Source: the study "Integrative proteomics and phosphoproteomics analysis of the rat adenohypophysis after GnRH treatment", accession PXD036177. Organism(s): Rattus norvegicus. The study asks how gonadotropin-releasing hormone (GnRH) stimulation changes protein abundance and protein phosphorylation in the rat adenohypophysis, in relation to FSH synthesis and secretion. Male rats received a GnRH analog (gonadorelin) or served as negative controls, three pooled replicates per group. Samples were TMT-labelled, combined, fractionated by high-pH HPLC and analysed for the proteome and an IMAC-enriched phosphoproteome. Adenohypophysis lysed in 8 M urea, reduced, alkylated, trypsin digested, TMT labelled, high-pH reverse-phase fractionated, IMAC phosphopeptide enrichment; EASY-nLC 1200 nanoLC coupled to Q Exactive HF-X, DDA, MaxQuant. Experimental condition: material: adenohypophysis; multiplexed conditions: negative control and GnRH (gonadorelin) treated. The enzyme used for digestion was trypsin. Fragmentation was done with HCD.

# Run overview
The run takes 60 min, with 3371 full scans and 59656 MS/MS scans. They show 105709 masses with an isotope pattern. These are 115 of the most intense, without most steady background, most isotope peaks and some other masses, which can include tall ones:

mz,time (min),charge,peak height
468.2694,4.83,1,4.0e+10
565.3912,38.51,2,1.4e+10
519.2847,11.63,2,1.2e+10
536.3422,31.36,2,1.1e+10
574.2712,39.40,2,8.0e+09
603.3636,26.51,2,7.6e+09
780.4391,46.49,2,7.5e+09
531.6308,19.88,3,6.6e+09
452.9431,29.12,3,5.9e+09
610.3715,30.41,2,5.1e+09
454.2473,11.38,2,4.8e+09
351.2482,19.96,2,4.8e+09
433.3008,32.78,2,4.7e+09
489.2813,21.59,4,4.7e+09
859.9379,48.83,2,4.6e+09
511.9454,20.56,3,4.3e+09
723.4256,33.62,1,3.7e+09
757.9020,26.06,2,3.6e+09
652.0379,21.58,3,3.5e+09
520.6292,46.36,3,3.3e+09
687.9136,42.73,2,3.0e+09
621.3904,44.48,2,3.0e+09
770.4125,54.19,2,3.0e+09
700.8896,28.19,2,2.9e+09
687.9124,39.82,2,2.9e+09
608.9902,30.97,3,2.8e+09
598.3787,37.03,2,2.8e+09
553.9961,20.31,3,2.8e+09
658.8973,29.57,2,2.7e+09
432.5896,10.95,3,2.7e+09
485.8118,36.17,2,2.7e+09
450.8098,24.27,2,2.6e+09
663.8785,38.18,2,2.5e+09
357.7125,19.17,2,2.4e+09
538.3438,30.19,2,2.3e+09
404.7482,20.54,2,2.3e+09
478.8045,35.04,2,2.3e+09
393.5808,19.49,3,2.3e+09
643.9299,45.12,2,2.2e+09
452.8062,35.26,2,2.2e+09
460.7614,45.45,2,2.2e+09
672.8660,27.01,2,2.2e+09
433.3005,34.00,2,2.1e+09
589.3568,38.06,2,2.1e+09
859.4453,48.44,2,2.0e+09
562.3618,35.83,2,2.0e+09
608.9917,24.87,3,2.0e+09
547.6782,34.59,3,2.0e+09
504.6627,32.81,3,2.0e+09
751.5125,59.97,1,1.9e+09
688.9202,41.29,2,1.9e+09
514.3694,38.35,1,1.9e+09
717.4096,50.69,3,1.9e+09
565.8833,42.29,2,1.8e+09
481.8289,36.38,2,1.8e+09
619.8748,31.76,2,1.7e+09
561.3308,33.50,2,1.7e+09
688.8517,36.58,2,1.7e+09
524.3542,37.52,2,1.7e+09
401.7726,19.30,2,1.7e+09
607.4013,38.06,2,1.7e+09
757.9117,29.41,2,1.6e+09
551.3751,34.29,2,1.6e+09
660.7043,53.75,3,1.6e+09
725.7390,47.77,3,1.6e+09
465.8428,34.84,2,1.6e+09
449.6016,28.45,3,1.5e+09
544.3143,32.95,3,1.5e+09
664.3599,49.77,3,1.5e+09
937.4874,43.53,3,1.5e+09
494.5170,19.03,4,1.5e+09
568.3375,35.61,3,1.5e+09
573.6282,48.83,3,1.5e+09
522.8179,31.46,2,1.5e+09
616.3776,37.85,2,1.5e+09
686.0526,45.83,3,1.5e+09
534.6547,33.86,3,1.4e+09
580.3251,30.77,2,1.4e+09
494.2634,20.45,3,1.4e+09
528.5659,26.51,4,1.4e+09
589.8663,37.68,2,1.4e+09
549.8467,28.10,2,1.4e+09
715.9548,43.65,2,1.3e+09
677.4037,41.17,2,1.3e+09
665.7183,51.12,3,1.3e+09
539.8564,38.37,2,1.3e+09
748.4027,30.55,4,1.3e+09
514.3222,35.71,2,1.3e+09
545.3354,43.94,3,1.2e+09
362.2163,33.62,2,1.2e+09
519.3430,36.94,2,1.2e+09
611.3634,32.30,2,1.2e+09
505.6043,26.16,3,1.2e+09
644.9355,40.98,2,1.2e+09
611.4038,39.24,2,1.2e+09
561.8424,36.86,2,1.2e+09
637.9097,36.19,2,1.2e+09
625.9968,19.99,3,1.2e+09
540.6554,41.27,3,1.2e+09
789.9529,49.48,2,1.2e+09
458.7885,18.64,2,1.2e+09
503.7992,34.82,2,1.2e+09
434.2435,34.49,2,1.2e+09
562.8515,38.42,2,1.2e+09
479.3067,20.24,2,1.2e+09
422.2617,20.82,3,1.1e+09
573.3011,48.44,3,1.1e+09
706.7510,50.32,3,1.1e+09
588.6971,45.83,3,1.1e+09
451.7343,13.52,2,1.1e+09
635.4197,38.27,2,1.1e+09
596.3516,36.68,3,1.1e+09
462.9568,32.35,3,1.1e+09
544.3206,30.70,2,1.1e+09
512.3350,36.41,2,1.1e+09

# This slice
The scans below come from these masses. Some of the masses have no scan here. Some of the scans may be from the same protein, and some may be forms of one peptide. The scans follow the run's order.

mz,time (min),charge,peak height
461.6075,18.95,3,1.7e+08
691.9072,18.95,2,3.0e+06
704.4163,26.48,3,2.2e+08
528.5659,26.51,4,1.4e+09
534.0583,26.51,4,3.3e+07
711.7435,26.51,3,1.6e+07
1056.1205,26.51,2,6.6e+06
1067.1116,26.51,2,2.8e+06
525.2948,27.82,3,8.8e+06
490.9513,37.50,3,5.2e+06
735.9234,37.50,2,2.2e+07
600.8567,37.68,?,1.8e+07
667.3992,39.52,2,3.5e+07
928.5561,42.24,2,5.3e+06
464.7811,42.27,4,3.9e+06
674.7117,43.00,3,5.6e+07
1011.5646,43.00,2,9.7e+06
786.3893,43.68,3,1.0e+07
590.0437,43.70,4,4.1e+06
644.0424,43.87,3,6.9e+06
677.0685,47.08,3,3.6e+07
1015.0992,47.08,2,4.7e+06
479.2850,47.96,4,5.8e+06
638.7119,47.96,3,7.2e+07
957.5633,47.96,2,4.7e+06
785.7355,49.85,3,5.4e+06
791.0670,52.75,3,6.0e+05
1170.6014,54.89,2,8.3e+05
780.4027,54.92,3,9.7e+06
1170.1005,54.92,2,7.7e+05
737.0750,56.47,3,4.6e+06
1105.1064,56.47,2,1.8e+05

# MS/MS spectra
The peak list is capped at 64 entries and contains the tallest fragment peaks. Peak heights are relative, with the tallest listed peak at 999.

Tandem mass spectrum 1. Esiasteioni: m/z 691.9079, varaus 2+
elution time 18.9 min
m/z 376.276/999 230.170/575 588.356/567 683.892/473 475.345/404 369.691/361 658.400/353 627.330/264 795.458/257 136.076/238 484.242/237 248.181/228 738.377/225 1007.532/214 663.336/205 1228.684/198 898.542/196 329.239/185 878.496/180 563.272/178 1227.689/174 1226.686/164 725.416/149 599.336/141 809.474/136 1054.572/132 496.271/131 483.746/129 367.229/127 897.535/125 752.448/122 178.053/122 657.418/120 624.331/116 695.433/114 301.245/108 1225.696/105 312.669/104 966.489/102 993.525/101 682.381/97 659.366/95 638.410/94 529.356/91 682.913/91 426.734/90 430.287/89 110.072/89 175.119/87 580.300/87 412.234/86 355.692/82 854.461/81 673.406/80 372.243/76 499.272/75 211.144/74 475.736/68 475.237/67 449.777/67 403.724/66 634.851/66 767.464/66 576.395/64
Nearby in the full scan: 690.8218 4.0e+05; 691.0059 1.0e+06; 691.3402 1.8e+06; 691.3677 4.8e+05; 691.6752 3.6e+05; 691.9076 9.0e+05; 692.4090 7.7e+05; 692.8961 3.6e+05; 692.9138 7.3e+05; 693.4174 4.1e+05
Putative peptide: (+229.16)-VTVEHPDK(+229.16)
Confidence: 0.99
Source protein: Maltose/maltodextrin-binding periplasmic protein (malE, P0AEX9, Escherichia coli)
Peak identities:
- y1, 376.28
- y3, 588.36
- y4, 725.42
- y5, 854.46
- y7, 1054.57
- b1, 329.24
- b2, 430.29
- b3, 529.36
- b4, 658.40
- b5, 795.46
- b7, 1007.53
- a1, 301.25
- a5, 767.46
- immonium H, 110.07
- tag ion, 230.17

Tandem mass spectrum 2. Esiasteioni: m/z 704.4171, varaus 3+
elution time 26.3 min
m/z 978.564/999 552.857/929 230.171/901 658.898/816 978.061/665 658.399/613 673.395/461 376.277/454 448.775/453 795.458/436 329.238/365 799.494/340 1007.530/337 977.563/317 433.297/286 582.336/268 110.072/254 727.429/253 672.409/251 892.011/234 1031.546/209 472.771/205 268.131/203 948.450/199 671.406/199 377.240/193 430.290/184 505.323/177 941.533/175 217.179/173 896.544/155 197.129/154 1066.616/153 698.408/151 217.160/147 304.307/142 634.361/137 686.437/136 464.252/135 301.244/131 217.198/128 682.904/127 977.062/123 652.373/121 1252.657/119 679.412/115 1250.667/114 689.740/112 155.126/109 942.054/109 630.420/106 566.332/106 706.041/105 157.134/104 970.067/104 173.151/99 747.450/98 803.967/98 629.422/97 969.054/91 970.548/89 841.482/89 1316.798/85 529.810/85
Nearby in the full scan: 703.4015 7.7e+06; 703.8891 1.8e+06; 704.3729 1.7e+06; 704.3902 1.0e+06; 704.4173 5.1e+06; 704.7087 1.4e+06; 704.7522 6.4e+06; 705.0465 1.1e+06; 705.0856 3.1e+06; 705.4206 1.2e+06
Relative to scan 1, the neutral mass is about 728.43 Da heavier. The peaks in common include scan 1's b1, b2, b4, b5, b7 and y1. Shifted by that mass: scan 1's y3 to 1316.80 (y7 here).
Putative peptide: (+229.16)-VTVEHPDK(+229.16)LEEK(+229.16)
Confidence: 0.99
Source protein: Maltose/maltodextrin-binding periplasmic protein (malE, P0AEX9, Escherichia coli)
Peak identities:
- y1, 376.28
- y2, 505.32
- y3, 634.36
- y4, 747.45
- y5^2, 552.86
- y7, 1316.80
- y7^2, 658.90
- y8^2, 727.43
- y10^2, 841.48
- y11^2, 892.01
- b1, 329.24
- b2, 430.29
- b4, 658.40
- b5, 795.46
- b7, 1007.53
- b8^2, 682.90
- b10^2, 803.97
- a1, 301.24
- parent-H2O^3, 698.41
- immonium H, 110.07
- tag ion, 230.17

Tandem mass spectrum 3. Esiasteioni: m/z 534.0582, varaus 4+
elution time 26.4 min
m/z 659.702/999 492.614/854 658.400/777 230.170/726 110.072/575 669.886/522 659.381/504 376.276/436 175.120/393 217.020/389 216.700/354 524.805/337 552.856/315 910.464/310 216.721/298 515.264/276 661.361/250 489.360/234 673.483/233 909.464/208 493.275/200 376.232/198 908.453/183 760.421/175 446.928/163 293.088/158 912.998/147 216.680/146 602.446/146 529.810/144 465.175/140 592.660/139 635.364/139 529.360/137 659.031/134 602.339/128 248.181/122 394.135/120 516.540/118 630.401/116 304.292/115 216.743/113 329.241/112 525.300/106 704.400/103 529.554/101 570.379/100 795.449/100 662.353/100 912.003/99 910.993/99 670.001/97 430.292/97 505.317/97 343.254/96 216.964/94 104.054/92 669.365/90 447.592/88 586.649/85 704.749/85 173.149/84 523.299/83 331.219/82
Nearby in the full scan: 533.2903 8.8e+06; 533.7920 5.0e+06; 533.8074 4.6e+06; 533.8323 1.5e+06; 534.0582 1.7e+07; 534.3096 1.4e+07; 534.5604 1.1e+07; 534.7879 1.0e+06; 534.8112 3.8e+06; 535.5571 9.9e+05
Relative to scan 2, the neutral mass is about 21.97 Da heavier. Shared peaks include scan 2's b1, b2, b4, b5, y1, y2 and y5^2. Shifted by that mass, divided by the ion's charge: that scan's y7^2 to 669.89.
Putative peptide: (+229.16)-VTVEHPDK(+229.16)LEEK(+229.16) plus a sodium ion in place of a proton (+21.982 Da), site not determined
Confidence: 0.90
Source protein: Maltose/maltodextrin-binding periplasmic protein (malE, P0AEX9, Escherichia coli)
Peak identities:
- y1, 376.28
- y2, 505.32
- y5^2, 552.86
- y7^2, 669.89
- y7^3, 446.93
- y8^3, 492.61
- y11^3, 602.34
- b1, 329.24
- b2, 430.29
- b3, 529.36
- b4, 658.40
- b5, 795.45
- b7^2, 515.26
- b11^3, 586.65
- a4, 630.40
- parent-H2O^4, 529.55
- parent-NH3^4, 529.81
- immonium H, 110.07
- tag ion, 230.17

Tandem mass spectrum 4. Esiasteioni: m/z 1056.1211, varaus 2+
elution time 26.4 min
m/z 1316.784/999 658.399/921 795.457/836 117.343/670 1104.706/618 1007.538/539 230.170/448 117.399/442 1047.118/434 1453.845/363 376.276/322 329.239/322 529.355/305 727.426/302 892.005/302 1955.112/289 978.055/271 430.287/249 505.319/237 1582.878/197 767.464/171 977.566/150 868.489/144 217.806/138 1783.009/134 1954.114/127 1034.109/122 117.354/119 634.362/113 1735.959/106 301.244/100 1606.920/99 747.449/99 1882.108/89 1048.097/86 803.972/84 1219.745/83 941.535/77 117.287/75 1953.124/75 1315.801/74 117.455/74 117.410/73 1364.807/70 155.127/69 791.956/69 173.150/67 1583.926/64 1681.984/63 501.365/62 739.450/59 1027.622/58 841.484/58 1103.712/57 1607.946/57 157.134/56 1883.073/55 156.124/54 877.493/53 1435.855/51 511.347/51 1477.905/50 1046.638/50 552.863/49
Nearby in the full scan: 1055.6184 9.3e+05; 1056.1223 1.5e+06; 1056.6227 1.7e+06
The same neutral mass as scan 2, at another charge and at about the same time. The peaks in common include that scan's y1, y2, y3, y4, y7, y8^2, y10^2 and y11^2.
Putative peptide: (+229.16)-VTVEHPDK(+229.16)LEEK(+229.16)
Confidence: 0.99
Source protein: Maltose/maltodextrin-binding periplasmic protein (malE, P0AEX9, Escherichia coli)
Peak identities:
- y1, 376.28
- y2, 505.32
- y3, 634.36
- y4, 747.45
- y5, 1104.71
- y6, 1219.75
- y7, 1316.78
- y8, 1453.85
- y8^2, 727.43
- y9, 1582.88
- y9^2, 791.96
- y10^2, 841.48
- y11, 1783.01
- y11^2, 892.01
- b1, 329.24
- b2, 430.29
- b3, 529.36
- b4, 658.40
- b5, 795.46
- b7, 1007.54
- b8, 1364.81
- b9^2, 739.45
- b10, 1606.92
- b10^2, 803.97
- b11, 1735.96
- b11^2, 868.49
- y8-H2O, 1435.86
- b3-H2O, 511.35
- a1, 301.24
- a3, 501.37
- a5, 767.46
- parent-H2O^2, 1047.12
- tag ion, 230.17

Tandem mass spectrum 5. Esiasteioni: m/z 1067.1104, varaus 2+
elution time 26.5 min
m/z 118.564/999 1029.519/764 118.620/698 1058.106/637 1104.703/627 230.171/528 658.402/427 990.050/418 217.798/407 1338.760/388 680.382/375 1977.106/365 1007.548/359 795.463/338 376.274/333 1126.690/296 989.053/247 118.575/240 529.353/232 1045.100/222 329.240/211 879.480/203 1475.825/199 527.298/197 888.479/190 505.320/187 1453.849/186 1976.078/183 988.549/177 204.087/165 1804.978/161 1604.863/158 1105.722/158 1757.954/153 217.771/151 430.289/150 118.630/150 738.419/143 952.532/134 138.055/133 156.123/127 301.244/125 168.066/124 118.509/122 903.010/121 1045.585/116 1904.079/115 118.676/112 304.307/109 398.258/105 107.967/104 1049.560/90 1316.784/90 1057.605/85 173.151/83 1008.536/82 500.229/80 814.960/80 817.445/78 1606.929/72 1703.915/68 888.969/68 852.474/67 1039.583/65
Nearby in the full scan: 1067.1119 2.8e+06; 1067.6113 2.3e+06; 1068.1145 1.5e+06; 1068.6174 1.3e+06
The same neutral mass as scan 3, in a different charge state and at about the same time. Recurring here: that scan's b1, b2, b3, b4, b5, y1 and y2.
Putative peptide: (+229.16)-VTVEHPDK(+229.16)LEEK(+229.16), carrying a sodium ion in place of a proton (+21.982 Da) at an undetermined site
Confidence: 0.90
Source protein: Maltose/maltodextrin-binding periplasmic protein (malE, P0AEX9, Escherichia coli)
Peak identities:
- y1, 376.27
- y2, 505.32
- y5, 1104.70
- y7, 1338.76
- y8, 1475.83
- y8^2, 738.42
- y9, 1604.86
- y10, 1703.92
- y10^2, 852.47
- y11, 1804.98
- y11^2, 903.01
- b1, 329.24
- b2, 430.29
- b3, 529.35
- b4, 658.40
- b5, 795.46
- b7, 1029.52
- b10^2, 814.96
- b11, 1757.95
- b11^2, 879.48
- a1, 301.24
- parent-H2O^2, 1058.11
- tag ion, 230.17

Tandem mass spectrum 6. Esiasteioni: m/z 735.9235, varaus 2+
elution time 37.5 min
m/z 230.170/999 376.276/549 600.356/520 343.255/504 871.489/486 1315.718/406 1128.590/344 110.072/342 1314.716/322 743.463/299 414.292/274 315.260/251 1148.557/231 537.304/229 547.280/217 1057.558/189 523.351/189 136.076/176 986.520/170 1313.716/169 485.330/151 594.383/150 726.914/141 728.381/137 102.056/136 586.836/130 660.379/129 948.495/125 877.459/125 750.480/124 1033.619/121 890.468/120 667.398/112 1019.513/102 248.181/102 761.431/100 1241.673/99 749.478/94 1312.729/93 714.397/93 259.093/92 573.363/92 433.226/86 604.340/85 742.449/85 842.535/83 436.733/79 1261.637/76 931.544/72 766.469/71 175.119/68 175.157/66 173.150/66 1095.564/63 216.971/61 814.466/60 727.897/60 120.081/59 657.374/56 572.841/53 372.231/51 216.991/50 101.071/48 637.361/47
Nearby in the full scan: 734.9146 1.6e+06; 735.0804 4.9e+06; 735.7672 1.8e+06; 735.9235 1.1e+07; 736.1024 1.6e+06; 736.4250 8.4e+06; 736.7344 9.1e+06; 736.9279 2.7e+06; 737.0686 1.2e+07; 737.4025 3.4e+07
Putative peptide: (+229.16)-IAADGGYAFK(+229.16)
Confidence: 0.99
Source protein: Maltose/maltodextrin-binding periplasmic protein (malE, P0AEX9, Escherichia coli)
Peak identities:
- y1, 376.28
- y2, 523.35
- y3, 594.38
- y5, 814.47
- y6, 871.49
- y7, 986.52
- y8, 1057.56
- y9, 1128.59
- b1, 343.26
- b2, 414.29
- b3, 485.33
- b4, 600.36
- b5, 657.37
- b6, 714.40
- b7, 877.46
- b8, 948.50
- b9, 1095.56
- a1, 315.26
- parent-H2O^2, 726.91
- immonium F, 120.08
- immonium Y, 136.08
- tag ion, 230.17

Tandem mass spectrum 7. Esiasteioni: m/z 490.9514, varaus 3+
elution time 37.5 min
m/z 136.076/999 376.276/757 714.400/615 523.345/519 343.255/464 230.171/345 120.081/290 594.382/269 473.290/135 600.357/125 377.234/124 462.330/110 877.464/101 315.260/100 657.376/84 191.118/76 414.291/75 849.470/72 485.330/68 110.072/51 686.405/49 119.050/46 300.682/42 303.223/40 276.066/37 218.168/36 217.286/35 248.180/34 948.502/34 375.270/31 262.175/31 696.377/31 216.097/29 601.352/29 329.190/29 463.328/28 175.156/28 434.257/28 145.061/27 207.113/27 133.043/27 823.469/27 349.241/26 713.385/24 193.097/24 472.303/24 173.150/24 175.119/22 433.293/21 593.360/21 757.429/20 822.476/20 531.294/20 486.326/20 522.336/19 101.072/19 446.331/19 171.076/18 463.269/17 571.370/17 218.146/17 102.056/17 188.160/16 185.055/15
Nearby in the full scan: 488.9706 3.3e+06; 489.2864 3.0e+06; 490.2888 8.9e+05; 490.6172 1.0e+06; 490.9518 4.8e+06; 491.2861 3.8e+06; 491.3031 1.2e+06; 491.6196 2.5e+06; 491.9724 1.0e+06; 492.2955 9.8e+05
Same neutral mass as scan 6, at another charge and at about the same time. The peaks in common include scan 6's b4, b5, b6, b7, b8, y1, y2 and y3.
Putative peptide: (+229.16)-IAADGGYAFK(+229.16)
Confidence: 0.99
Source protein: Maltose/maltodextrin-binding periplasmic protein (malE, P0AEX9, Escherichia coli)
Peak identities:
- y1, 376.28
- y2, 523.35
- y2^2, 262.18
- y3, 594.38
- b1, 343.26
- b2, 414.29
- b3, 485.33
- b4, 600.36
- b5, 657.38
- b6, 714.40
- b7, 877.46
- b8, 948.50
- a1, 315.26
- a6, 686.41
- a7, 849.47
- immonium F, 120.08
- immonium Y, 136.08
- tag ion, 230.17

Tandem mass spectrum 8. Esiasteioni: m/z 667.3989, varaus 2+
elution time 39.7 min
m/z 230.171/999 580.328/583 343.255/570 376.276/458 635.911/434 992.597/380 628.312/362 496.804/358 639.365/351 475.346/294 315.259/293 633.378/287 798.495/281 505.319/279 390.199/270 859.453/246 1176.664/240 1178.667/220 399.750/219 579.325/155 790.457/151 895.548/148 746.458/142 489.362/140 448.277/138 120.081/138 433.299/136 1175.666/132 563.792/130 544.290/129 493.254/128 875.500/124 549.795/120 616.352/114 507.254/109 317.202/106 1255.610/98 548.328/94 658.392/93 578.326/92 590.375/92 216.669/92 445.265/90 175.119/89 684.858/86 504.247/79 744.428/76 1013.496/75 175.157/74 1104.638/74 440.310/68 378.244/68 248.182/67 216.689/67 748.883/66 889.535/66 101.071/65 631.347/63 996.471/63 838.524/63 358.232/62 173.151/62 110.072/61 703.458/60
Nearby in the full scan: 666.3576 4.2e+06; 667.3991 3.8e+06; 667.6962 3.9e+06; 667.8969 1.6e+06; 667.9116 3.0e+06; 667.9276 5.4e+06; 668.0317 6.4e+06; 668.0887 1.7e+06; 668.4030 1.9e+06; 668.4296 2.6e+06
Putative peptide: (+229.16)-SQWLDVK(+229.16)
Confidence: 0.90
Source protein: Glutathione S-transferase Mu 5 (Gstm5, Q9Z1B2)
Peak identities:
- y1, 376.28
- y2, 475.35
- y3, 590.38
- y4, 703.46
- y5, 889.54
- b1, 317.20
- b2, 445.27
- b3, 631.35
- b4, 744.43
- b5, 859.45
- parent-H2O^2, 658.39
- immonium Q, 101.07
- tag ion, 230.17

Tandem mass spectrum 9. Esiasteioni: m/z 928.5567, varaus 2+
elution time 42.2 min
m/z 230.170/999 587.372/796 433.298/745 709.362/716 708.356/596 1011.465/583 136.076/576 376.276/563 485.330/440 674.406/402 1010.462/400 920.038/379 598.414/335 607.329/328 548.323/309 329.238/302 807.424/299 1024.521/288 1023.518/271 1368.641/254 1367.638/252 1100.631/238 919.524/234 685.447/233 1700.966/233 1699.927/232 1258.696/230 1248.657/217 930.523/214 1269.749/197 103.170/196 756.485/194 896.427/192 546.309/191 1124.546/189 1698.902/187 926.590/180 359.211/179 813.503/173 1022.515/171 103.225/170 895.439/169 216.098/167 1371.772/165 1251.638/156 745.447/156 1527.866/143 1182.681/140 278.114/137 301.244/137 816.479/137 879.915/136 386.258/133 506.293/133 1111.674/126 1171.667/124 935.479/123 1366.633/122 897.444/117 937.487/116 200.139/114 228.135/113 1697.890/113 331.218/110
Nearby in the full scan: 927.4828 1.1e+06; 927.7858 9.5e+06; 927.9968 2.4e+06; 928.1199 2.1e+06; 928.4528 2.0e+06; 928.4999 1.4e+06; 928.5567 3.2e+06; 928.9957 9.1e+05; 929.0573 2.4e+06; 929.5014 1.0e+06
Putative peptide: (+229.16)-VGVLSAGINAASPNK(+229.16)
Confidence: 0.99
Source protein: Maltose/maltodextrin-binding periplasmic protein (malE, P0AEX9, Escherichia coli)
Peak identities:
- y1, 376.28
- y3, 587.37
- y4, 674.41
- y5, 745.45
- y6, 816.48
- y7, 930.52
- y9, 1100.63
- y10, 1171.67
- y11, 1258.70
- y12, 1371.77
- y14, 1527.87
- b1, 329.24
- b2, 386.26
- b3, 485.33
- b4, 598.41
- b5, 685.45
- b6, 756.49
- b7, 813.50
- b8, 926.59
- b10, 1111.67
- b12, 1269.75
- a1, 301.24
- parent-NH3^2, 920.04
- int. SAG, 216.10
- tag ion, 230.17

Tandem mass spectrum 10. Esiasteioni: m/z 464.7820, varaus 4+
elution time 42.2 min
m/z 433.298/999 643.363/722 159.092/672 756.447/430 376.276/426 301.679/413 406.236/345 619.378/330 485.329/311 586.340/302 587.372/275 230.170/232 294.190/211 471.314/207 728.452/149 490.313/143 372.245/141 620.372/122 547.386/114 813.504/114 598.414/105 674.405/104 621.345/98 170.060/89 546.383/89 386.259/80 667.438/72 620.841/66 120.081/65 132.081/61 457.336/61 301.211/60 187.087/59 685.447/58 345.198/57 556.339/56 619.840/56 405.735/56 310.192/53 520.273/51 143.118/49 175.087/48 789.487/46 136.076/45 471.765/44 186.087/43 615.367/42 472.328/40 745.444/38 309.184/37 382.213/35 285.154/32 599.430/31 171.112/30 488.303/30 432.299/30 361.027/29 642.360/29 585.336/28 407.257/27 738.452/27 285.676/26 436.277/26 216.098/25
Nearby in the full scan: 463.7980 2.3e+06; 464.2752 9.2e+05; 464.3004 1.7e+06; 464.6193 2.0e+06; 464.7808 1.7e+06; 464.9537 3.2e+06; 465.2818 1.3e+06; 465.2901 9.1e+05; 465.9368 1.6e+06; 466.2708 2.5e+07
Same neutral mass as scan 9, in a different charge state and at about the same time. Shared peaks include scan 9's b3, b4, b5, b7, y1, y3, y4 and y5.
Putative peptide: (+229.16)-VGVLSAGINAASPNK(+229.16)
Confidence: 0.99
Source protein: Maltose/maltodextrin-binding periplasmic protein (malE, P0AEX9, Escherichia coli)
Peak identities:
- y1, 376.28
- y3, 587.37
- y3^2, 294.19
- y4, 674.41
- y5, 745.44
- y10^2, 586.34
- b2, 386.26
- b3, 485.33
- b4, 598.41
- b5, 685.45
- b7, 813.50
- y3-NH3^2, 285.68
- y11-H2O^2, 620.84
- y11-NH3^2, 621.35
- b5-H2O, 667.44
- a3, 457.34
- int. SAG, 216.10
- int. GIN, 285.15
- tag ion, 230.17

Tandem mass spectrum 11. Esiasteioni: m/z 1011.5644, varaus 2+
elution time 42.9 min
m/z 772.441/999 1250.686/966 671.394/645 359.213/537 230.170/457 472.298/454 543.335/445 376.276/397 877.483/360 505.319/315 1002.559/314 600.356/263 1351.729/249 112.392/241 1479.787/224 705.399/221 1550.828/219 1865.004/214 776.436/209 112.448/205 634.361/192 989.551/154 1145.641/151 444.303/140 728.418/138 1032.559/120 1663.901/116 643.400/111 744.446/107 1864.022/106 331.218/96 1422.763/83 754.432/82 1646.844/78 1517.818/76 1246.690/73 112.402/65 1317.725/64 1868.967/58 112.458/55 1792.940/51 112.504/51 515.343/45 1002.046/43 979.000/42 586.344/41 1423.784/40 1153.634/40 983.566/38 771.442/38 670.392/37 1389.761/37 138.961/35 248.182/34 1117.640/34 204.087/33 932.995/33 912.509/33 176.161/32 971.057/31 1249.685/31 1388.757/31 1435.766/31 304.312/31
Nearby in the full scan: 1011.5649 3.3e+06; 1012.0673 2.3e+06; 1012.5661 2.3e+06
Putative peptide: (+229.16)-EIAGATPYITAAEEK(+229.16)
Confidence: 0.99
Source protein: MICOS complex subunit Mic60 (Immt, Q3KR86)
Peak identities:
- y1, 376.28
- y2, 505.32
- y3, 634.36
- y4, 705.40
- y5, 776.44
- y6, 877.48
- y8, 1153.63
- y9, 1250.69
- y10, 1351.73
- y11, 1422.76
- y12, 1479.79
- y13, 1550.83
- y14, 1663.90
- b1, 359.21
- b2, 472.30
- b3, 543.34
- b4, 600.36
- b5, 671.39
- b6, 772.44
- b8, 1032.56
- b9, 1145.64
- b10, 1246.69
- b11, 1317.73
- b12, 1388.76
- b13, 1517.82
- b14, 1646.84
- b6-H2O, 754.43
- a1, 331.22
- a2, 444.30
- a3, 515.34
- a5, 643.40
- a6, 744.45
- a9, 1117.64
- parent-H2O^2, 1002.56
- tag ion, 230.17
- b12+i, 1389.76

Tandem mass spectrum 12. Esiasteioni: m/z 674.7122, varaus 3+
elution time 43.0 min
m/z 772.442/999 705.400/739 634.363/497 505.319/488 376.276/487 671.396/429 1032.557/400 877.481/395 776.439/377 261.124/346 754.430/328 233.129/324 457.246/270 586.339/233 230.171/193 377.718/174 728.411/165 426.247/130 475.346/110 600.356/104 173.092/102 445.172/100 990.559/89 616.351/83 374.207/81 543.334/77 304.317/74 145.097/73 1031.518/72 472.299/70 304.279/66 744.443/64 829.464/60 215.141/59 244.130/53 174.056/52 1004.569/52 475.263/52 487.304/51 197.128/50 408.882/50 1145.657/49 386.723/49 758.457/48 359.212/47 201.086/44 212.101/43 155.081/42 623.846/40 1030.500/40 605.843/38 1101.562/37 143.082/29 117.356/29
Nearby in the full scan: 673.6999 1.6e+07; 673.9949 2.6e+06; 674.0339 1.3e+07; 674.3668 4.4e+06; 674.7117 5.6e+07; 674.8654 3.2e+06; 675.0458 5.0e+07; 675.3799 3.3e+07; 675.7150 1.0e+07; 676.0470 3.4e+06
Same neutral mass as scan 11, at another charge and at about the same time. Shared peaks include scan 11's b8, b9, y1, y2, y3, y4, y5 and y6.
Putative peptide: (+229.16)-EIAGATPYITAAEEK(+229.16)
Confidence: 0.99
Source protein: MICOS complex subunit Mic60 (Immt, Q3KR86)
Peak identities:
- y1, 376.28
- y2, 505.32
- y3, 634.36
- y4, 705.40
- y5, 776.44
- y6, 877.48
- y7, 990.56
- b1, 359.21
- b2, 472.30
- b3, 543.33
- b4, 600.36
- b5, 671.40
- b6, 772.44
- b8, 1032.56
- b9, 1145.66
- y2-H2O, 487.30
- y3-H2O, 616.35
- b6-H2O, 754.43
- a6, 744.44
- a8, 1004.57
- int. AA, 143.08
- int. AT-CO, 145.10
- int. AT-H2O, 155.08
- int. AT, 173.09
- int. IT-H2O, 197.13
- int. AE, 201.09
- int. IT, 215.14
- int. PY-CO, 233.13
- int. TAA, 244.13
- int. PY, 261.12
- int. PYI, 374.21
- tag ion, 230.17

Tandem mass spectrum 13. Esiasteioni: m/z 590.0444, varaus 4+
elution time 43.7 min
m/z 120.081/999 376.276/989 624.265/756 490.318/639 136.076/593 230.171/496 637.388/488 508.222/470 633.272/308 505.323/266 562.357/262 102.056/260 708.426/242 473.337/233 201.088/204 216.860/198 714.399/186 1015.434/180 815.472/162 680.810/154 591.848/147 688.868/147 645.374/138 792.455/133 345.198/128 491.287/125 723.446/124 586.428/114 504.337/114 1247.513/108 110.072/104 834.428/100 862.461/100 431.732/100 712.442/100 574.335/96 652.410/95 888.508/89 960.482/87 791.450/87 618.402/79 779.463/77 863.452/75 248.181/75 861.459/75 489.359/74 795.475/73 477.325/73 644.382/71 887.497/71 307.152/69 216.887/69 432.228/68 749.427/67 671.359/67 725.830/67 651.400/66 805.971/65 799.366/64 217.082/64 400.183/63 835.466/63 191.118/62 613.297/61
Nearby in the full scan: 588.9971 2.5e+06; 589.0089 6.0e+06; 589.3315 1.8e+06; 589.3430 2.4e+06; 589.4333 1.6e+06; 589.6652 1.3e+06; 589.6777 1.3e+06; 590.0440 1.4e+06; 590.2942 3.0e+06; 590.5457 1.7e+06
Putative peptide: (+229.16)-HMN(+0.98)ADTDYSIAEAAFNK(+229.16)
Confidence: 0.95
Source protein: Maltose/maltodextrin-binding periplasmic protein (malE, P0AEX9, Escherichia coli)
Peak identities:
- y1, 376.28
- y2, 490.32
- y3, 637.39
- y4, 708.43
- y5, 779.46
- b3, 613.30
- b3^2, 307.15
- b5, 799.37
- b5^2, 400.18
- b7, 1015.43
- b7^2, 508.22
- b9^2, 633.27
- b9-H2O, 1247.51
- b9-H2O^2, 624.27
- b10-H2O^2, 680.81
- int. AE, 201.09
- int. DT, 217.08
- immonium E, 102.06
- immonium H, 110.07
- immonium F, 120.08
- immonium Y, 136.08
- tag ion, 230.17

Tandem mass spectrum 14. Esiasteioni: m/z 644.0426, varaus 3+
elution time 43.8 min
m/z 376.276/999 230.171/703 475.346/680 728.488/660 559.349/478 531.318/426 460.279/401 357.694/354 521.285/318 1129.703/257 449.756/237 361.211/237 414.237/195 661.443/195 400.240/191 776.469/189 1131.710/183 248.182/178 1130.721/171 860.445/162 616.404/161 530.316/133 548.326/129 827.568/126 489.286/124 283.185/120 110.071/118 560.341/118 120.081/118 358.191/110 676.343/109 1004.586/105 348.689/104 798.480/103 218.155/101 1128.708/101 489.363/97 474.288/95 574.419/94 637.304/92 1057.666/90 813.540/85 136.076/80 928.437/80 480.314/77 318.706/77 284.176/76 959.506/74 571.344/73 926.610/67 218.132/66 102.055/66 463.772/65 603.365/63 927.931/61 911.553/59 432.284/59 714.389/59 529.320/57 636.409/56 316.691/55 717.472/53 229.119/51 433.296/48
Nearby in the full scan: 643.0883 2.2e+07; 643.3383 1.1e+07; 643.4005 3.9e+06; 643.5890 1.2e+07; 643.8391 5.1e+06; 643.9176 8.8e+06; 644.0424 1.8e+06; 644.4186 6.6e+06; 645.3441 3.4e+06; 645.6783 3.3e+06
Putative peptide: (+229.16)-LHSM(+15.99)IVDLDSVVK(+229.16)
Confidence: 0.99
Source protein: MICOS complex subunit Mic60 (Immt, Q3KR86)
Peak identities:
- y1, 376.28
- y2, 475.35
- y3, 574.42
- y4, 661.44
- y5, 776.47
- y7, 1004.59
- b2, 480.31
- b3^2, 284.18
- b4, 714.39
- b4^2, 357.69
- b5^2, 414.24
- b6^2, 463.77
- b7^2, 521.29
- b4-H2O^2, 348.69
- immonium H, 110.07
- tag ion, 230.17

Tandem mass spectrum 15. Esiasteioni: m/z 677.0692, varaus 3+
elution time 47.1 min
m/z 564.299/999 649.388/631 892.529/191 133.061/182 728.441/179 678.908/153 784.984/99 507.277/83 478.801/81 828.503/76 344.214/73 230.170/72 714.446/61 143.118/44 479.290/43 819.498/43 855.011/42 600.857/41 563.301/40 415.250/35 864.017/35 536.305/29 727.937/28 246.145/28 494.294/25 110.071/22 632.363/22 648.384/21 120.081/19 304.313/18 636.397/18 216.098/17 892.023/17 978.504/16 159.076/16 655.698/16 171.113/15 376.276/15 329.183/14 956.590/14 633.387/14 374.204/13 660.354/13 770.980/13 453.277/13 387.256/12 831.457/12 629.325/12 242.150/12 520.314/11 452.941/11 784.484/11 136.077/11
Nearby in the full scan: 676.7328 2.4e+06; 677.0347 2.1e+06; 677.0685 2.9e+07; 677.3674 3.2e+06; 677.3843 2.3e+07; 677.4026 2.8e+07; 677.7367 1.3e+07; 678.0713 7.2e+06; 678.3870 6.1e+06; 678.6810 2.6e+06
Putative peptide: (+229.16)-GQPSK(+229.16)PFVGVLSAGIN
Confidence: 0.99
Source protein: Maltose/maltodextrin-binding periplasmic protein (malE, P0AEX9, Escherichia coli)
Peak identities:
- y1, 133.06
- y2, 246.15
- y4, 374.20
- b2, 415.25
- b5, 956.59
- b5^2, 478.80
- b7^2, 600.86
- b9^2, 678.91
- b10^2, 728.44
- b11^2, 784.98
- b12^2, 828.50
- b13^2, 864.02
- b14^2, 892.53
- b3-H2O, 494.29
- b12-H2O^2, 819.50
- b13-H2O^2, 855.01
- a2, 387.26
- int. SAG, 216.10
- int. AGI, 242.15
- int. LSAG, 329.18
- immonium F, 120.08
- tag ion, 230.17

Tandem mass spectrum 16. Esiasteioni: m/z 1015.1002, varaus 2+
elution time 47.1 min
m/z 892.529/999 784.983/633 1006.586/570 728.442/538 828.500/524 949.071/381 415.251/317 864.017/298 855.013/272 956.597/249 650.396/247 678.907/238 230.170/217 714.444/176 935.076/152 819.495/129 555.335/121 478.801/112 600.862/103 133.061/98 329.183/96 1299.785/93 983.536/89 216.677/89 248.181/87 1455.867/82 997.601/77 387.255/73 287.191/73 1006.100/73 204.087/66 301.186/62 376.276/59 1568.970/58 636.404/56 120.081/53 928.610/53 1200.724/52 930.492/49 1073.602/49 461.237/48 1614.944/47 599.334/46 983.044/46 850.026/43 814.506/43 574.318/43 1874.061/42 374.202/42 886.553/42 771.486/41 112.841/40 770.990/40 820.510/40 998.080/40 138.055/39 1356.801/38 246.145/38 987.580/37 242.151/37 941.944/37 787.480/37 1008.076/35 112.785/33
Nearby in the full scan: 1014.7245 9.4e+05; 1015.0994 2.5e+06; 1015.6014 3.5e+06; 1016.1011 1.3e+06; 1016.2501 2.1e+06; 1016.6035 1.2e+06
The same neutral mass as scan 15, at another charge and at about the same time. The peaks in common include scan 15's b10^2, b11^2, b12^2, b13^2, b14^2, y1, y2 and y4.
Putative peptide: (+229.16)-GQPSK(+229.16)PFVGVLSAGIN
Confidence: 0.99
Source protein: Maltose/maltodextrin-binding periplasmic protein (malE, P0AEX9, Escherichia coli)
Peak identities:
- y1, 133.06
- y2, 246.15
- y4, 374.20
- y5, 461.24
- y6, 574.32
- y11, 1073.60
- y14, 1614.94
- b1, 287.19
- b2, 415.25
- b4, 599.33
- b5, 956.60
- b7, 1200.72
- b8, 1299.79
- b8^2, 650.40
- b9, 1356.80
- b9^2, 678.91
- b10, 1455.87
- b10^2, 728.44
- b11, 1568.97
- b11^2, 784.98
- b12^2, 828.50
- b13^2, 864.02
- b14^2, 892.53
- b15^2, 949.07
- b12-H2O^2, 819.50
- b13-H2O^2, 855.01
- a2, 387.26
- parent-H2O^2, 1006.10
- parent-NH3^2, 1006.59
- int. AGI, 242.15
- int. LSAG, 329.18
- immonium F, 120.08
- tag ion, 230.17

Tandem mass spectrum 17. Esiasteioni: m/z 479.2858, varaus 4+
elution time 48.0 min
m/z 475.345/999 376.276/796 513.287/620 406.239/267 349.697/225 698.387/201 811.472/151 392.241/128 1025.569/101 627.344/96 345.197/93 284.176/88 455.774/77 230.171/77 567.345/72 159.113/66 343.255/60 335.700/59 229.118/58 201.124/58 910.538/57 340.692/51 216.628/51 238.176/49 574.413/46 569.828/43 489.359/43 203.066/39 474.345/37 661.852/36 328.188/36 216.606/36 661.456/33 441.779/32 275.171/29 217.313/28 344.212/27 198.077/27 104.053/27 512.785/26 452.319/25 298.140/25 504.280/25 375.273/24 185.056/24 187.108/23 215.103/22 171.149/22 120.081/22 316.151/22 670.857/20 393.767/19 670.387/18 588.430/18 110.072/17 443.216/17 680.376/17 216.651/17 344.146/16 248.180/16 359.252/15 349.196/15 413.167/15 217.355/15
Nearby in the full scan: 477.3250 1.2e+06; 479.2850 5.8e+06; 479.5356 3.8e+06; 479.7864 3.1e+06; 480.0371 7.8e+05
Compared with scan 14, the neutral mass is about 15.99 Da lighter. Shared peaks include that scan's b3^2, y1, y2 and y3. Moved by the same mass, divided by the ion's charge: scan 14's b4 to 698.39, b4^2 to 349.70, b5^2 to 406.24, b6^2 to 455.77, b7^2 to 513.29.
Putative peptide: (+229.16)-LHSMIVDLDSVVK(+229.16)
Confidence: 0.99
Source protein: MICOS complex subunit Mic60 (Immt, Q3KR86)
Peak identities:
- y1, 376.28
- y2, 475.35
- y2^2, 238.18
- y3, 574.41
- b1, 343.26
- b3, 567.35
- b3^2, 284.18
- b4, 698.39
- b4^2, 349.70
- b5, 811.47
- b5^2, 406.24
- b6, 910.54
- b6^2, 455.77
- b7, 1025.57
- b7^2, 513.29
- b8^2, 569.83
- b9^2, 627.34
- b10^2, 670.86
- y1-NH3, 359.25
- b3-H2O^2, 275.17
- b4-H2O, 680.38
- b4-H2O^2, 340.69
- b7-H2O^2, 504.28
- b10-H2O^2, 661.85
- a2, 452.32
- a4, 670.39
- int. SV-CO, 159.11
- int. DS-H2O, 185.06
- int. SV, 187.11
- int. DL-CO, 201.12
- int. DS, 203.07
- int. VD, 215.10
- int. DL, 229.12
- int. LDS-H2O, 298.14
- int. LDS, 316.15
- int. IVD, 328.19
- int. DLD, 344.15
- int. VDLD, 443.22
- immonium M, 104.05
- immonium H, 110.07
- tag ion, 230.17

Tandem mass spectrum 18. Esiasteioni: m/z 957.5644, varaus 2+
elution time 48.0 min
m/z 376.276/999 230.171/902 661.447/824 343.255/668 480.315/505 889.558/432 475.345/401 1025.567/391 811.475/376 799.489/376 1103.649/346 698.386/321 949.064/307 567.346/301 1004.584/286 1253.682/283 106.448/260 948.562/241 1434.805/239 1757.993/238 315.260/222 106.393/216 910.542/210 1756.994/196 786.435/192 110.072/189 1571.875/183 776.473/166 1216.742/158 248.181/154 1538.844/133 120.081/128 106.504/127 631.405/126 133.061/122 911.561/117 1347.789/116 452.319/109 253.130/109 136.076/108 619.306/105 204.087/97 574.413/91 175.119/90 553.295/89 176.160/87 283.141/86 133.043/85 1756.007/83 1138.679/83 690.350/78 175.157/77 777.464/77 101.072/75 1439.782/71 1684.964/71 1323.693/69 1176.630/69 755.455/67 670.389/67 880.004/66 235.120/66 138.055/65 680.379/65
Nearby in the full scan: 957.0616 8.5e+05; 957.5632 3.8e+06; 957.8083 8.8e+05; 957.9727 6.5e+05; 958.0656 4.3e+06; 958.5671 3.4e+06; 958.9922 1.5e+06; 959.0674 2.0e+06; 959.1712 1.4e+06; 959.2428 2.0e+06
The same neutral mass as scan 17, at another charge and at about the same time. The peaks in common include that scan's b3, b4, b5, b6, b7, y1, y2 and y3.
Putative peptide: (+229.16)-LHSMIVDLDSVVK(+229.16)
Confidence: 0.99
Source protein: MICOS complex subunit Mic60 (Immt, Q3KR86)
Peak identities:
- y1, 376.28
- y2, 475.35
- y3, 574.41
- y4, 661.45
- y5, 776.47
- y6, 889.56
- y7, 1004.58
- y8, 1103.65
- y9, 1216.74
- y10, 1347.79
- y11, 1434.81
- y12, 1571.88
- y12^2, 786.44
- b1, 343.26
- b2, 480.32
- b3, 567.35
- b4, 698.39
- b5, 811.48
- b6, 910.54
- b7, 1025.57
- b9, 1253.68
- b11, 1439.78
- b12, 1538.84
- b4-H2O, 680.38
- a1, 315.26
- a2, 452.32
- a4, 670.39
- parent-H2O^2, 948.56
- immonium H, 110.07
- tag ion, 230.17
- parent-H2O^2+i, 949.06

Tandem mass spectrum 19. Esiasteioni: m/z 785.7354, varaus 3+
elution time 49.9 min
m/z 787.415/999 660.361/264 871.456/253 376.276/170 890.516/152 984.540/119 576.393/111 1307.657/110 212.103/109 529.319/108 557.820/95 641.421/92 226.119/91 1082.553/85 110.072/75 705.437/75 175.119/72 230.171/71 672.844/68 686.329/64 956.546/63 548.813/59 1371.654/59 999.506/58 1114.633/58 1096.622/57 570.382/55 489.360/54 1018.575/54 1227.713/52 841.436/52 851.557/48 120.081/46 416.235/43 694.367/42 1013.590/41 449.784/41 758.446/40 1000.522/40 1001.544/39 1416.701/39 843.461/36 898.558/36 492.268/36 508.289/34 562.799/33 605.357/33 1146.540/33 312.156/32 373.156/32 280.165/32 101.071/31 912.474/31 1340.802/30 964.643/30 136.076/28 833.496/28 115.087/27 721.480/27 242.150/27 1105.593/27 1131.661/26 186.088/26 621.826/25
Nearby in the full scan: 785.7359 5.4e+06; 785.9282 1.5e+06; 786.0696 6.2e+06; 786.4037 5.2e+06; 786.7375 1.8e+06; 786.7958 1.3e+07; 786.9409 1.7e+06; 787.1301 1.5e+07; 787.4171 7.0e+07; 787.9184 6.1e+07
Putative peptide: (+229.16)-GEIMPNIPQM(+15.99)SAFWYAVR
Confidence: 0.99
Source protein: Maltose/maltodextrin-binding periplasmic protein (malE, P0AEX9, Escherichia coli)
Peak identities:
- y1, 175.12
- y4, 508.29
- y5, 694.37
- y6, 841.44
- y7, 912.47
- y8, 999.51
- y9, 1146.54
- y11, 1371.65
- y11^2, 686.33
- b2, 416.24
- b3, 529.32
- b4, 660.36
- b6, 871.46
- b7, 984.54
- y11-CH4SO, 1307.66
- a6, 843.46
- a7, 956.55
- int. PQM(+15.99), 373.16
- immonium Q, 101.07
- immonium F, 120.08
- immonium Y, 136.08
- tag ion, 230.17

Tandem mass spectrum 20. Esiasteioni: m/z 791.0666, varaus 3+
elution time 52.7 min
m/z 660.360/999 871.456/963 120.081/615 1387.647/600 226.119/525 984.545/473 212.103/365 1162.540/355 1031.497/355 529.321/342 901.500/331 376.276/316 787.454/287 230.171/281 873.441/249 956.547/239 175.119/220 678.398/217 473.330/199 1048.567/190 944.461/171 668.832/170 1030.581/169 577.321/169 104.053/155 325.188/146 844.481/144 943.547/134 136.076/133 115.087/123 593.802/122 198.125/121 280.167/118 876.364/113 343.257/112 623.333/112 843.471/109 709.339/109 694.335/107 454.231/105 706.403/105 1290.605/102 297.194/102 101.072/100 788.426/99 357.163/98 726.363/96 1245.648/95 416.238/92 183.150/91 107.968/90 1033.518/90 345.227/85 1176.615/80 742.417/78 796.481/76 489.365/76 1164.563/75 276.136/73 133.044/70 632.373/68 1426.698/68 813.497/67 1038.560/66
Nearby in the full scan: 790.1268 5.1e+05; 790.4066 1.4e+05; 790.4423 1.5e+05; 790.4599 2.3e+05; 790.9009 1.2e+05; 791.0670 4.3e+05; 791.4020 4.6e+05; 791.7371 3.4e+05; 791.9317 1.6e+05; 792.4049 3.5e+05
Relative to scan 19, the neutral mass is about 15.99 Da heavier. The peaks in common include that scan's b2, b3, b4, b6, b7 and y1. Shifted by that mass, divided by the ion's charge: scan 19's y9 to 1162.54, y11 to 1387.65, y11^2 to 694.34.
Putative peptide: (+229.16)-GEIMPNIPQMSAFW(+31.99)YAVR
Confidence: 0.85
Not ruled out: anything else (0.15)
Source protein: Maltose/maltodextrin-binding periplasmic protein (malE, P0AEX9, Escherichia coli)
Peak identities:
- y1, 175.12
- y3, 345.23
- y5, 726.36
- y6, 873.44
- y7, 944.46
- y8, 1031.50
- y9, 1162.54
- y10, 1290.61
- y11, 1387.65
- y11^2, 694.34
- b2, 416.24
- b3, 529.32
- b4, 660.36
- b6, 871.46
- b7, 984.55
- y5-NH3, 709.34
- a7, 956.55
- int. PQ-CO, 198.13
- int. PN, 212.10
- int. PQ, 226.12
- int. PNI, 325.19
- int. PQM, 357.16
- immonium Q, 101.07
- immonium M, 104.05
- immonium F, 120.08
- immonium Y, 136.08
- tag ion, 230.17

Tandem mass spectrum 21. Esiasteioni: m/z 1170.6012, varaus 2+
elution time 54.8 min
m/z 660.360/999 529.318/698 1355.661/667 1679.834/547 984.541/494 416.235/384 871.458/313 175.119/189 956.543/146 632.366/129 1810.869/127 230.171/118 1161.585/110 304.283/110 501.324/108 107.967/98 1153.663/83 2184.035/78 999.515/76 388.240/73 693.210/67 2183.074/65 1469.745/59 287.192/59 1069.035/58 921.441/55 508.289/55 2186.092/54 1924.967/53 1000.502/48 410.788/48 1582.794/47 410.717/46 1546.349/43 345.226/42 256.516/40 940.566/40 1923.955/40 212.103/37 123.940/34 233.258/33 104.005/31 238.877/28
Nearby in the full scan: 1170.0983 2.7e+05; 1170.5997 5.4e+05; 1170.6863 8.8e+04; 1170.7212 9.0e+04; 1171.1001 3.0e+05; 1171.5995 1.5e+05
Putative peptide: (+229.16)-GEIMPNIPQMSAFWYAVR with an M+1 precursor
Confidence: 0.99
Source protein: Maltose/maltodextrin-binding periplasmic protein (malE, P0AEX9, Escherichia coli)
Peak identities:
- y1, 175.12
- y3, 345.23
- y4, 508.29
- y8, 999.52
- y11, 1355.66
- y13, 1582.79
- y14, 1679.83
- y15, 1810.87
- y16, 1923.96
- b1, 287.19
- b2, 416.24
- b3, 529.32
- b4, 660.36
- b6, 871.46
- b7, 984.54
- a2, 388.24
- a3, 501.32
- a4, 632.37
- a7, 956.54
- parent-NH3^2, 1161.59
- int. PN, 212.10
- tag ion, 230.17
- y16+i, 1924.97

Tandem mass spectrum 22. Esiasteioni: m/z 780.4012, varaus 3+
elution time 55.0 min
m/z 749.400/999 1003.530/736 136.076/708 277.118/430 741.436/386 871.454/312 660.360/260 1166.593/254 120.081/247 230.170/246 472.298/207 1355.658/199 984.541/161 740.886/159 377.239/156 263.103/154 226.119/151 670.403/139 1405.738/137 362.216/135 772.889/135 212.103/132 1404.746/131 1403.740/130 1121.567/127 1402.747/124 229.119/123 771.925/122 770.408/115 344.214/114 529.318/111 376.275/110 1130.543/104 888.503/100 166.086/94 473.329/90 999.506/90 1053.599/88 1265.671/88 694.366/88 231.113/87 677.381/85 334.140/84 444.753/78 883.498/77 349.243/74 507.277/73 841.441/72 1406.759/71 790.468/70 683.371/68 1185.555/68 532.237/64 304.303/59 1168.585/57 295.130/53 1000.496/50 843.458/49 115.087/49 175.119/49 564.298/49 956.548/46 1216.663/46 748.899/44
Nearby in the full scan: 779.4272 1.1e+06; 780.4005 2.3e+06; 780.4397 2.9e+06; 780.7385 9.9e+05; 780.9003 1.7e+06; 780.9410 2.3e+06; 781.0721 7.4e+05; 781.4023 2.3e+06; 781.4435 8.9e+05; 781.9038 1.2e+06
Compared with scan 19, this peptide measures about 16.00 Da lighter. Shared peaks include scan 19's b3, b4, b6, b7, y1, y5, y6 and y8. Shifted by that mass: that scan's y9 to 1130.54, y11 to 1355.66.
Putative peptide: (+229.16)-GEIMPNIPQMSAFWYAVR
Confidence: 0.99
Source protein: Maltose/maltodextrin-binding periplasmic protein (malE, P0AEX9, Escherichia coli)
Peak identities:
- y1, 175.12
- y5, 694.37
- y6, 841.44
- y8, 999.51
- y9, 1130.54
- y11, 1355.66
- b3, 529.32
- b4, 660.36
- b6, 871.45
- b7, 984.54
- a6, 843.46
- a7, 956.55
- immonium F, 120.08
- immonium Y, 136.08
- tag ion, 230.17
Likely also present: (+229.16)-NYGLLSC(+57.02)FK(+229.16)/2 at m/z 780.44, with y1 376.28, b2 507.28, b3 564.30, b4 677.38, y3 683.37, y4 770.41, b5 790.47, y5 883.50, y7 1053.60, y8 1216.66

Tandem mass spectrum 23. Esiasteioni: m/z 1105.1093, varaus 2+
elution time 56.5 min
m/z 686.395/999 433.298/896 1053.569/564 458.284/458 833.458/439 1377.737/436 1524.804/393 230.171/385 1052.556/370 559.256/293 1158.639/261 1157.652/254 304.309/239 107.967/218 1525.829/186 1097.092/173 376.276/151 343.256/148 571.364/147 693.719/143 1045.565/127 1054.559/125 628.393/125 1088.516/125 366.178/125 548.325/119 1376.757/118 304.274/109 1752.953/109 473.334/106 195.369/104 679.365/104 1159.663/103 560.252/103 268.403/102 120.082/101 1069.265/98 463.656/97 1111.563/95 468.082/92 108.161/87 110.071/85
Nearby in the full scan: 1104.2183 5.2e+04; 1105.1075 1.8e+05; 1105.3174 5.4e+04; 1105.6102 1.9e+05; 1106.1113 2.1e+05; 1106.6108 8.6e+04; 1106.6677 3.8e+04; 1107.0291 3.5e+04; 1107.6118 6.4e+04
Putative peptide: (+229.16)-LDLDFPNLPYLMDGK(+229.16)
Confidence: 0.99
Source protein: Glutathione S-transferase Mu 5 (Gstm5, Q9Z1B2)
Peak identities:
- y1, 376.28
- y2, 433.30
- y3, 548.33
- y4, 679.37
- y7, 1052.56
- y10, 1376.76
- b1, 343.26
- b2, 458.28
- b3, 571.36
- b4, 686.40
- b5, 833.46
- b8, 1157.65
- immonium F, 120.08
- tag ion, 230.17

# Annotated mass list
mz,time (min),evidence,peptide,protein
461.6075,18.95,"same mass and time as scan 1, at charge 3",(+229.16)-VTVEHPDK(+229.16),malE
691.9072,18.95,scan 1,(+229.16)-VTVEHPDK(+229.16),malE
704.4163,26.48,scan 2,(+229.16)-VTVEHPDK(+229.16)LEEK(+229.16),malE
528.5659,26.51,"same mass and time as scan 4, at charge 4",(+229.16)-VTVEHPDK(+229.16)LEEK(+229.16),malE
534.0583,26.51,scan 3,"(+229.16)-VTVEHPDK(+229.16)LEEK(+229.16) and a sodium ion in place of a proton (+21.982 Da), position not fixed by the fragments",malE
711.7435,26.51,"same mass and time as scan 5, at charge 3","(+229.16)-VTVEHPDK(+229.16)LEEK(+229.16) plus a sodium ion in place of a proton (+21.982 Da), site not determined",malE
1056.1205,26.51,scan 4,(+229.16)-VTVEHPDK(+229.16)LEEK(+229.16),malE
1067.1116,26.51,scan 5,(+229.16)-VTVEHPDK(+229.16)LEEK(+229.16) with a sodium ion in place of a proton (+21.982 Da) (unlocalised),malE
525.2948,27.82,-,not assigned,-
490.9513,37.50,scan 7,(+229.16)-IAADGGYAFK(+229.16),malE
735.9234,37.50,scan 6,(+229.16)-IAADGGYAFK(+229.16),malE
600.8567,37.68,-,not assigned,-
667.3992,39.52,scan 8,(+229.16)-SQWLDVK(+229.16),Gstm5
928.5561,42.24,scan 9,(+229.16)-VGVLSAGINAASPNK(+229.16),malE
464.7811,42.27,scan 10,(+229.16)-VGVLSAGINAASPNK(+229.16),malE
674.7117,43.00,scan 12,(+229.16)-EIAGATPYITAAEEK(+229.16),Immt
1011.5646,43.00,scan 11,(+229.16)-EIAGATPYITAAEEK(+229.16),Immt
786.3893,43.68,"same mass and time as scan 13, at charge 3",(+229.16)-HMN(+0.98)ADTDYSIAEAAFNK(+229.16),malE
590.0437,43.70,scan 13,(+229.16)-HMN(+0.98)ADTDYSIAEAAFNK(+229.16),malE
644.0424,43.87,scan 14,(+229.16)-LHSM(+15.99)IVDLDSVVK(+229.16),Immt
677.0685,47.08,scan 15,(+229.16)-GQPSK(+229.16)PFVGVLSAGIN,malE
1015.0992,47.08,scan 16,(+229.16)-GQPSK(+229.16)PFVGVLSAGIN,malE
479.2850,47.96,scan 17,(+229.16)-LHSMIVDLDSVVK(+229.16),Immt
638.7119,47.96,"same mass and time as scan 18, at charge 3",(+229.16)-LHSMIVDLDSVVK(+229.16),Immt
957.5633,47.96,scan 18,(+229.16)-LHSMIVDLDSVVK(+229.16),Immt
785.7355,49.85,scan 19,(+229.16)-GEIMPNIPQM(+15.99)SAFWYAVR,malE
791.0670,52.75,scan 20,(+229.16)-GEIMPNIPQMSAFW(+31.99)YAVR,malE
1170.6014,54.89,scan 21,(+229.16)-GEIMPNIPQMSAFWYAVR with an M+1 precursor,malE
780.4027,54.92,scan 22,(+229.16)-GEIMPNIPQMSAFWYAVR,malE
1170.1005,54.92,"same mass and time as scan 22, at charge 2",(+229.16)-GEIMPNIPQMSAFWYAVR,malE
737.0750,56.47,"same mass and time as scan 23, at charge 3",(+229.16)-LDLDFPNLPYLMDGK(+229.16),Gstm5
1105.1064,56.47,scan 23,(+229.16)-LDLDFPNLPYLMDGK(+229.16),Gstm5

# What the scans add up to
- Scans 1, 2, 3, 4, 5, 6, 7, 9, 10, 13, 15, 16, 19, 20, 21 and 22: 7 peptides of Maltose/maltodextrin-binding periplasmic protein (malE, P0AEX9, Escherichia coli). These scans cover residues 61-72, 187-196, 229-245, 278-299 and 353-370 of its 396 residues.
- Scans 8 and 23: 2 peptides of Glutathione S-transferase Mu 5 (Gstm5, Q9Z1B2). These scans cover residues 48-54 and 57-71 of its 225 residues.
- Scans 11, 12, 14, 17 and 18: 2 peptides of MICOS complex subunit Mic60 (Immt, Q3KR86). These scans cover residues 268-295 of its 609 residues.